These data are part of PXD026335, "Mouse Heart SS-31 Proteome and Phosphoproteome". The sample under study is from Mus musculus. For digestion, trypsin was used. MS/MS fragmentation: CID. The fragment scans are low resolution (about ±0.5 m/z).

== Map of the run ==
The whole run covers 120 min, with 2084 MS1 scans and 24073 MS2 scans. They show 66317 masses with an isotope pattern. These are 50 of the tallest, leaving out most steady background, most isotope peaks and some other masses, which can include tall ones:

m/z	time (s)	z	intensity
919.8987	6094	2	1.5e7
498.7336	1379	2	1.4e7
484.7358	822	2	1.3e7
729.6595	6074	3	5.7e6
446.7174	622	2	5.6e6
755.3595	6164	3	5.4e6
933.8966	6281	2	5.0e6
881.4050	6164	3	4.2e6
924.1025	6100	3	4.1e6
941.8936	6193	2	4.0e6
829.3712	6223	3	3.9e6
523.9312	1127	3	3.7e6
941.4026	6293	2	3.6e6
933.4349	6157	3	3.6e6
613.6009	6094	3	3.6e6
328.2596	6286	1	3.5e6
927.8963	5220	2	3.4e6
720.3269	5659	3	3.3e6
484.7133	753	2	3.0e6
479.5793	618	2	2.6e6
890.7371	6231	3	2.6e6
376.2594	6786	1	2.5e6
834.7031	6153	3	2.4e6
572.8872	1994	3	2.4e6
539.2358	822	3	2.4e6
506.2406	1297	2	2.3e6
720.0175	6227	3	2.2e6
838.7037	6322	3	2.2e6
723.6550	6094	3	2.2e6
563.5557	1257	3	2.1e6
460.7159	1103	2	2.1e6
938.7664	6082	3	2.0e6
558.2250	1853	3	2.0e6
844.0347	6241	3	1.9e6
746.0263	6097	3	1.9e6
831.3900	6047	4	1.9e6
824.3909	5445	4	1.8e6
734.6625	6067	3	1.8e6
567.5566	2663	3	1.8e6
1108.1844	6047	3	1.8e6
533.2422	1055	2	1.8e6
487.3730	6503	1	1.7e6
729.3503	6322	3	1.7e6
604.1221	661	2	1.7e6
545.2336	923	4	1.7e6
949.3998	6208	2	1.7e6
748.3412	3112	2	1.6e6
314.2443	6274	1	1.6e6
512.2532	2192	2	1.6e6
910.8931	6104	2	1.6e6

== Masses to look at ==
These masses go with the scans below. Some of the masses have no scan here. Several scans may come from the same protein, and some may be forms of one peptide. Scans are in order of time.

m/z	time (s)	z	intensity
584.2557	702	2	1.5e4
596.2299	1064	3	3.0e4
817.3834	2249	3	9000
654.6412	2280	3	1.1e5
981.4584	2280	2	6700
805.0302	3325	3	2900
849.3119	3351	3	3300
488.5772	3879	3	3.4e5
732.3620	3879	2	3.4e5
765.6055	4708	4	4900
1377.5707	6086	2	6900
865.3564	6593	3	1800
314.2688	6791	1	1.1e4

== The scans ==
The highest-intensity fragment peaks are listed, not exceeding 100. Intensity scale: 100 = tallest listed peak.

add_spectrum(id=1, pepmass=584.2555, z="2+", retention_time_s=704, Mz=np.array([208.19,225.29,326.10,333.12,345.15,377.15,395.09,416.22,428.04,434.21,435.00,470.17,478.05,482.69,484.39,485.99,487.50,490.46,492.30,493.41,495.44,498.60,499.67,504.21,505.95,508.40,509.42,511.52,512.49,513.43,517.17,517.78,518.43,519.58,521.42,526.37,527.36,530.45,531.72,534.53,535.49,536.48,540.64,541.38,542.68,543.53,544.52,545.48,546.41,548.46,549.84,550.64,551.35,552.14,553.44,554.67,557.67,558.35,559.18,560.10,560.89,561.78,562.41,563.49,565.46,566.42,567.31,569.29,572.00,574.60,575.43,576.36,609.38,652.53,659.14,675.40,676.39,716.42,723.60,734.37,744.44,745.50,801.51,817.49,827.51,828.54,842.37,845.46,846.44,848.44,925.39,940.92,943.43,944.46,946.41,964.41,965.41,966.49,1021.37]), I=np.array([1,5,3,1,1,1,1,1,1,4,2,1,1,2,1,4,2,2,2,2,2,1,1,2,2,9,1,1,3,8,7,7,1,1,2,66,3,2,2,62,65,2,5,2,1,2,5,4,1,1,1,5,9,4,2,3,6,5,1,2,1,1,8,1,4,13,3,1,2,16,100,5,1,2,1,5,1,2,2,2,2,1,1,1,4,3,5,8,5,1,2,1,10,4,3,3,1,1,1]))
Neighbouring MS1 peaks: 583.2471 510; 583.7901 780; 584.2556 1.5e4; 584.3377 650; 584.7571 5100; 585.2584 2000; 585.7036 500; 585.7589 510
Peptide matches: {"SHTS(+79.97)IQTEGK": "98%"}
Protein: Catenin alpha-3 (Ctnna3, Q65CL1)
Annotation:
ion	m/z
y4	434.21
y5	562.41
y6	675.40
y7	842.37
y8	943.43
b3	326.10
b6	734.37
b8	964.41
y7-H3PO4	744.44
y8-H3PO4	845.46
y8-H2O	925.39
b5-H3PO4	508.40
b8-H2O	946.41
precursor-H3PO4++	535.49
precursor-H2O++	575.43
b5-H3PO4 13C	509.42
y5 13C	563.49
y6 13C	676.39
y8-H3PO4 13C	846.44
y8 13C	944.46
b8 13C	965.41

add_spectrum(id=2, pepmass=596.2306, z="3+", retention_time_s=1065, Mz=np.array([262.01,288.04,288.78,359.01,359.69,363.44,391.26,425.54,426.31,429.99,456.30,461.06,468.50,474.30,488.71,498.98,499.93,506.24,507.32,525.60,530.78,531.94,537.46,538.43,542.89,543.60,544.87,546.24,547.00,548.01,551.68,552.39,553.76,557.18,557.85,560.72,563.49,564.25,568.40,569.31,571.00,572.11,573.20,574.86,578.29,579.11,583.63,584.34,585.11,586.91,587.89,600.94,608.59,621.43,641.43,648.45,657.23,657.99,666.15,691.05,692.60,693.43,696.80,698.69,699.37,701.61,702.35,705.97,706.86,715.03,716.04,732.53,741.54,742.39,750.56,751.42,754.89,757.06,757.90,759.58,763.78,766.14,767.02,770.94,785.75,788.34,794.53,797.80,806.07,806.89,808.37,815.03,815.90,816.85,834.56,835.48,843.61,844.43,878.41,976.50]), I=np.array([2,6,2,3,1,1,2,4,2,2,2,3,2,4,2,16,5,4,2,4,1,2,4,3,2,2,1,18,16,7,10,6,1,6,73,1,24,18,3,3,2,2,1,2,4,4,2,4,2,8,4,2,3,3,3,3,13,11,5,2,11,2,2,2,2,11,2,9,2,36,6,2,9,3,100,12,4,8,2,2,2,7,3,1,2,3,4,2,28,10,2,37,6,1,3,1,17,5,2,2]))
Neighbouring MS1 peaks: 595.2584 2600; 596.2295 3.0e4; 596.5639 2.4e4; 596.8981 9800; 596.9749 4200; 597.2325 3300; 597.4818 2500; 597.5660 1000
Peptide matches: {"TGEADLSHTSS(+79.97)DDESR": "65%", "TGEADLSHTS(+79.97)SDDESR": "15%", "TGEADLSHT(+79.97)SSDDESR": "15%"}
These differ only in where the modification sits.
Protein: Obscurin (Obscn, A2AAJ9)
Annotation (top candidate):
ion	m/z
y4	506.24
y6	788.34
y8++	488.71
y11++	657.23
y12++	715.03
y13++	750.56
y14++	815.03
y15++	843.61
b3	288.04
b4	359.01
b5	474.30
y10-H3PO4++	551.68
y12-H2O++	705.97
y13-H3PO4++	701.61

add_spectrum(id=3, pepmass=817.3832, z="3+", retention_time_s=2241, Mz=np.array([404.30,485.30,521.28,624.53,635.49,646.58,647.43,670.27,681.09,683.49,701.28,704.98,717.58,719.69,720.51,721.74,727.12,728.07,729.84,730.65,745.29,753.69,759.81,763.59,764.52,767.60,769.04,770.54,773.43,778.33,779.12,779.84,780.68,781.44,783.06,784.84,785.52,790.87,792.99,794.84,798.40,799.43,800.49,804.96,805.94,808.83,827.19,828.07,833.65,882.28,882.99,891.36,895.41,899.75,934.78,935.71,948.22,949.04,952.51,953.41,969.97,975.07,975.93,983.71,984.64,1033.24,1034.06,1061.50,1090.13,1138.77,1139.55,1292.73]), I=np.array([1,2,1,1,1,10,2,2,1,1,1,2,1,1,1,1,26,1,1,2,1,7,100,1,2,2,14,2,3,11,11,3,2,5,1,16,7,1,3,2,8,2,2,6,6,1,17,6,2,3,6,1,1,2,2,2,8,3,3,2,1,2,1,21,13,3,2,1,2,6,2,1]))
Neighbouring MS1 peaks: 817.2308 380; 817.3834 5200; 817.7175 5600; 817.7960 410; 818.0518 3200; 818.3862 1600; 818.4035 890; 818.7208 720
Peptide matches: {"SSPNVANQPPS(+79.97)PGGKGPYTSGTAAK": "90%"}
Protein: Afadin (Afdn, Q9QZQ1)
Annotation:
ion	m/z
y10	952.51
y14++	646.58
y19++	948.22
y20++	983.71
y22+++	727.12
y23++	1138.77
y23+++	759.81
b5	485.30
b7	670.27
y20-H3PO4++	934.78
y17++ or b17++	827.19
precursor-H3PO4+++	784.84

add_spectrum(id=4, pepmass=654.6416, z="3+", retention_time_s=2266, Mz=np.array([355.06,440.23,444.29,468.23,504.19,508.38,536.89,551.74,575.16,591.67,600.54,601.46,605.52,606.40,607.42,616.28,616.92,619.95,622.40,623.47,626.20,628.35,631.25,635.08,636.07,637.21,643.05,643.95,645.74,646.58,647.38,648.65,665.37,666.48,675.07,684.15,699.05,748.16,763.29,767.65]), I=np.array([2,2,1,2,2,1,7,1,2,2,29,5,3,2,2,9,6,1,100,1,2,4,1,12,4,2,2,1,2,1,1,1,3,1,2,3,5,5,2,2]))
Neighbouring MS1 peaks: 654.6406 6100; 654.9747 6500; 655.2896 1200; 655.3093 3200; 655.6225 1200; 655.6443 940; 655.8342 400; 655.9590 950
Peptide matches: {"(-17.03)-QQDLKS(+79.97)PSQRDEIAGAR": "98%"}
Protein: Catenin alpha-3 (Ctnna3, Q65CL1)
Annotation:
ion	m/z
y6	616.28
y11++	600.54
b6	763.29
y12-H3PO4++	635.08
y13-H3PO4++	699.05
precursor-H3PO4+++	622.40

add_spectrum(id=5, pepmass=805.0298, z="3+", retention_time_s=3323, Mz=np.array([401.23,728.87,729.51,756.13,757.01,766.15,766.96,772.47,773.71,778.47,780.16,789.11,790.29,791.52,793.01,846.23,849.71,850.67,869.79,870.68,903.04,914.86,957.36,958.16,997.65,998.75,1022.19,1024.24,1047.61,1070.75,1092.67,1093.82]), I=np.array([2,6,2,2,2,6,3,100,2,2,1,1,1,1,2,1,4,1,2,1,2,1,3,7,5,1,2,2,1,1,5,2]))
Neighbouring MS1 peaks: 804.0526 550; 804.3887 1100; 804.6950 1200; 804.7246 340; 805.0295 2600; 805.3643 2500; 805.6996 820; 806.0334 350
Peptide matches: no confident match

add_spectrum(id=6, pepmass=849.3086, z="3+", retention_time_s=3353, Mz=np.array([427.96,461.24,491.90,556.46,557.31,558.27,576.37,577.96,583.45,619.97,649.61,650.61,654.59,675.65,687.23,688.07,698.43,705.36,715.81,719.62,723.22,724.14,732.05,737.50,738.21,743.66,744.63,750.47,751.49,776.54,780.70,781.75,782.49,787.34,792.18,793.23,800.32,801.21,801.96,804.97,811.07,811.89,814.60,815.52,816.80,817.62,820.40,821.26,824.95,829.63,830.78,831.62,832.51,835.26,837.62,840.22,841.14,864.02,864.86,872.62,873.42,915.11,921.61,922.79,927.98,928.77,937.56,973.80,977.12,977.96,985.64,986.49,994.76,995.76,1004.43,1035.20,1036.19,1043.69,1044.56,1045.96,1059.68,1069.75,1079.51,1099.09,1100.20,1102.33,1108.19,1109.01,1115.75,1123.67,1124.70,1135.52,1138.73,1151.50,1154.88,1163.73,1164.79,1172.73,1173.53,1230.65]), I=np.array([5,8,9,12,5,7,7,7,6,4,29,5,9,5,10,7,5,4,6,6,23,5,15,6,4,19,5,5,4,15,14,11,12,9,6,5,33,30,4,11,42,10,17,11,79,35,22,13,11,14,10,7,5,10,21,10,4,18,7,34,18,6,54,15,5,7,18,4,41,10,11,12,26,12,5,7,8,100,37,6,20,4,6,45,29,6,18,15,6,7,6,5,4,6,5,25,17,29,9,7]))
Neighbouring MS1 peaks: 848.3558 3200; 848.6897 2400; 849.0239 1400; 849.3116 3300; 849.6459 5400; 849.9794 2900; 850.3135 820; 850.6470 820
Peptide matches: {"SDEEDEDS(+79.97)DFGEEQRDC(+57.02)YLK": "99%"}
Protein: Glycerol-3-phosphate acyltransferase 1, mitochondrial (Gpam, Q61586)
Annotation:
ion	m/z
y5	698.43
y7++	491.90
y8++	556.46
y10++	649.61
y11++	723.22
y12++	780.70
y13++	864.02
y14++	921.61
y16++	1043.69
y17++	1108.19
y18++	1172.73
b4	461.24
b6	705.36
b9	1102.33
y14-H3PO4++	872.62
y17-H2O++	1099.09
b6-H2O	687.23
b9-H3PO4	1004.43
b7 or y19+++	820.40
precursor-H3PO4+++	816.80

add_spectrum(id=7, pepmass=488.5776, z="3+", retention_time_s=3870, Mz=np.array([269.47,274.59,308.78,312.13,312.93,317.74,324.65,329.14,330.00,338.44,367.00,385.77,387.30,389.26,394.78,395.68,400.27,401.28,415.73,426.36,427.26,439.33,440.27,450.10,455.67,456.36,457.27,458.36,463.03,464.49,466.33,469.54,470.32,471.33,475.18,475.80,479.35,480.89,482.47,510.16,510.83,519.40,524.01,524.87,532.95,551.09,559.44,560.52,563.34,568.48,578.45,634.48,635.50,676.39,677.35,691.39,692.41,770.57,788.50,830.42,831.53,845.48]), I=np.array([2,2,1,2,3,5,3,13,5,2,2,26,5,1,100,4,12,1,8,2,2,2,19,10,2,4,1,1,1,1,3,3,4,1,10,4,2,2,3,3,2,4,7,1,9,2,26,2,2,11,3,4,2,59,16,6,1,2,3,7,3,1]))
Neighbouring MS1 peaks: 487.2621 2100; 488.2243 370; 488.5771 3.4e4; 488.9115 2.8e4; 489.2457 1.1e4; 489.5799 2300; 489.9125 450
Peptide matches: {"RAS(+79.97)APLPGFSAPGR": "99%"}
Protein: Heat shock protein beta-6 (Hspb6, Q5EBG6)
Annotation:
ion	m/z
y3	329.14
y4	400.27
y6	634.48
y6++	317.74
y7	691.39
y8	788.50
y8++	394.78
b4	466.33
b5	563.34
b6	676.39
b7++	387.30
b8	830.42
b8++	415.73
b10++	532.95
b11++	568.48
y5-NH3	470.32
y8-H2O++	385.77
b6-H3PO4	578.45
b9-H3PO4++	440.27
b11-H3PO4++	519.40
b11-H2O++	559.44
y4 13C	401.28
y5-NH3 13C	471.33
y6 13C	635.50
b6 13C	677.35
y7 13C	692.41
b8 13C	831.53

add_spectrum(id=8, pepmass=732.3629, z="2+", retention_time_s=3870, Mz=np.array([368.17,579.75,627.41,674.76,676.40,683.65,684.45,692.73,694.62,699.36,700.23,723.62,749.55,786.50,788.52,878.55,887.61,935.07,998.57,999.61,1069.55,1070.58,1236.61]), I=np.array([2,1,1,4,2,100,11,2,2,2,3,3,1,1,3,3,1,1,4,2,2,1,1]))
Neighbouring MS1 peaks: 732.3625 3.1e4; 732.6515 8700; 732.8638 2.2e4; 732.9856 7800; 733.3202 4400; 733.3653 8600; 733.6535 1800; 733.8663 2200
Peptide matches: {"RAS(+79.97)APLPGFSAPGR": "90%"}
Protein: Heat shock protein beta-6 (Hspb6, Q5EBG6)
Annotation:
ion	m/z
y8	788.52
y10	998.57
b6	676.40
b4-H3PO4	368.17
precursor-H3PO4++	683.65
precursor-H2O++	723.62
y10 13C	999.61

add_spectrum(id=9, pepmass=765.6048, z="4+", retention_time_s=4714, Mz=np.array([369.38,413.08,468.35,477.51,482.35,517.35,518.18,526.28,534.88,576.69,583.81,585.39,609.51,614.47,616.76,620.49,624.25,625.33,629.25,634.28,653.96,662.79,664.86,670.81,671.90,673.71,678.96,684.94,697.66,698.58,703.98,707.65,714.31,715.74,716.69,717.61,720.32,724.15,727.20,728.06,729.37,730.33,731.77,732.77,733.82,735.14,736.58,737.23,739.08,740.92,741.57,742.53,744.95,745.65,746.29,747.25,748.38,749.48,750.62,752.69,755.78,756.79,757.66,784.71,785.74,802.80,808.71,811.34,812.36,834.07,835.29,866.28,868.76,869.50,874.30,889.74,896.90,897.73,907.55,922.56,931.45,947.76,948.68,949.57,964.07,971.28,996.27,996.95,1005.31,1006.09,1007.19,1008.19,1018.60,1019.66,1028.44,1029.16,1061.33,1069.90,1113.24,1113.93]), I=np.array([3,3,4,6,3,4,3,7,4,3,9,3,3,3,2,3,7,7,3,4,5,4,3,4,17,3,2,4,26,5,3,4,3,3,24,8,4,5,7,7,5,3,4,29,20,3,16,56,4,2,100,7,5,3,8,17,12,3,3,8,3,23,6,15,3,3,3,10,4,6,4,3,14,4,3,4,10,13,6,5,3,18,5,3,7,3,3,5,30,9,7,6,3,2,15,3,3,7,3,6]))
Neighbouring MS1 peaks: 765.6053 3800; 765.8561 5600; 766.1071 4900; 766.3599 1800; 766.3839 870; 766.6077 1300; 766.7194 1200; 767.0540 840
Peptide matches: {"VRHFS(+79.97)QSEDTGNEVFGALHEEQPLPR": "70%", "VRHFSQS(+79.97)EDTGNEVFGALHEEQPLPR": "25%"}
These differ only in where the modification sits.
Protein: Ral GTPase-activating protein subunit alpha-1 (Ralgapa1, Q6GYP7)
Annotation (top candidate):
ion	m/z
y4	482.35
y12++	697.66
y13++	747.25
y14++	811.34
y15++	868.76
y16++	896.90
y17++	947.76
b9++	583.81
b18++	1028.44
b6-H3PO4	737.23
y18++ or y8	1005.31
precursor-H3PO4++++	741.57

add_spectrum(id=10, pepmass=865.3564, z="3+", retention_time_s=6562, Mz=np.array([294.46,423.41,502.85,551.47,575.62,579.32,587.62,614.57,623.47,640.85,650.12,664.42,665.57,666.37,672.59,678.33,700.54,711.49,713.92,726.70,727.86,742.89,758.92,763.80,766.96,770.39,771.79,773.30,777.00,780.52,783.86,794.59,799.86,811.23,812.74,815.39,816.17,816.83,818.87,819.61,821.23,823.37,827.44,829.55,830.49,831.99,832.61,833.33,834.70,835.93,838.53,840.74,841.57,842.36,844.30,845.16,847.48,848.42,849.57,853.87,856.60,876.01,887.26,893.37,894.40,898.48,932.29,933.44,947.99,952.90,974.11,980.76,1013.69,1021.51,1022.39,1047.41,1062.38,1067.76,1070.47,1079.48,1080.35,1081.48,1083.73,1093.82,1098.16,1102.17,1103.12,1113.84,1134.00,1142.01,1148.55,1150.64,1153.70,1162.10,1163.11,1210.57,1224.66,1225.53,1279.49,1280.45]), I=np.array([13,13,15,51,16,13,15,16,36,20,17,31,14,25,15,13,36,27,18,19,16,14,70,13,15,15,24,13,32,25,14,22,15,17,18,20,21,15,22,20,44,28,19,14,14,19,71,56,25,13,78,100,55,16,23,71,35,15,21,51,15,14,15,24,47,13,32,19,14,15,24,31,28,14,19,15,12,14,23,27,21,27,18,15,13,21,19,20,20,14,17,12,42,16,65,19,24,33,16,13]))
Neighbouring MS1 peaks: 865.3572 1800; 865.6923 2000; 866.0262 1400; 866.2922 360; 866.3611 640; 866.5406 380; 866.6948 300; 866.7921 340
Peptide matches: none found

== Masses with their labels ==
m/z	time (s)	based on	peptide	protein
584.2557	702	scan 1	SHTS(+79.97)IQTEGK	Ctnna3
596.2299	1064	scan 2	TGEADLSHTSS(+79.97)DDESR (site uncertain)	Obscn
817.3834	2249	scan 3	SSPNVANQPPS(+79.97)PGGKGPYTSGTAAK	Afdn
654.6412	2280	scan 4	(-17.03)-QQDLKS(+79.97)PSQRDEIAGAR	Ctnna3
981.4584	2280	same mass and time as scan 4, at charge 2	(-17.03)-QQDLKS(+79.97)PSQRDEIAGAR	Ctnna3
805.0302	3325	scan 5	unassigned	-
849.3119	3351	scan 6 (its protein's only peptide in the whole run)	SDEEDEDS(+79.97)DFGEEQRDC(+57.02)YLK	Gpam (rests on one peptide)
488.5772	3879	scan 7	RAS(+79.97)APLPGFSAPGR	Hspb6
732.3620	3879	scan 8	RAS(+79.97)APLPGFSAPGR	Hspb6
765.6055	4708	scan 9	VRHFS(+79.97)QSEDTGNEVFGALHEEQPLPR (site uncertain)	Ralgapa1
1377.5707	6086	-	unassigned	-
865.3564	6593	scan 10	unassigned	-
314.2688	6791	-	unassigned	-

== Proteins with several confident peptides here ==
- Scans 1 and 4: 2 peptides of Catenin alpha-3 (Ctnna3, Q65CL1). These scans cover residues 192-208 and 647-656 of its 895 residues.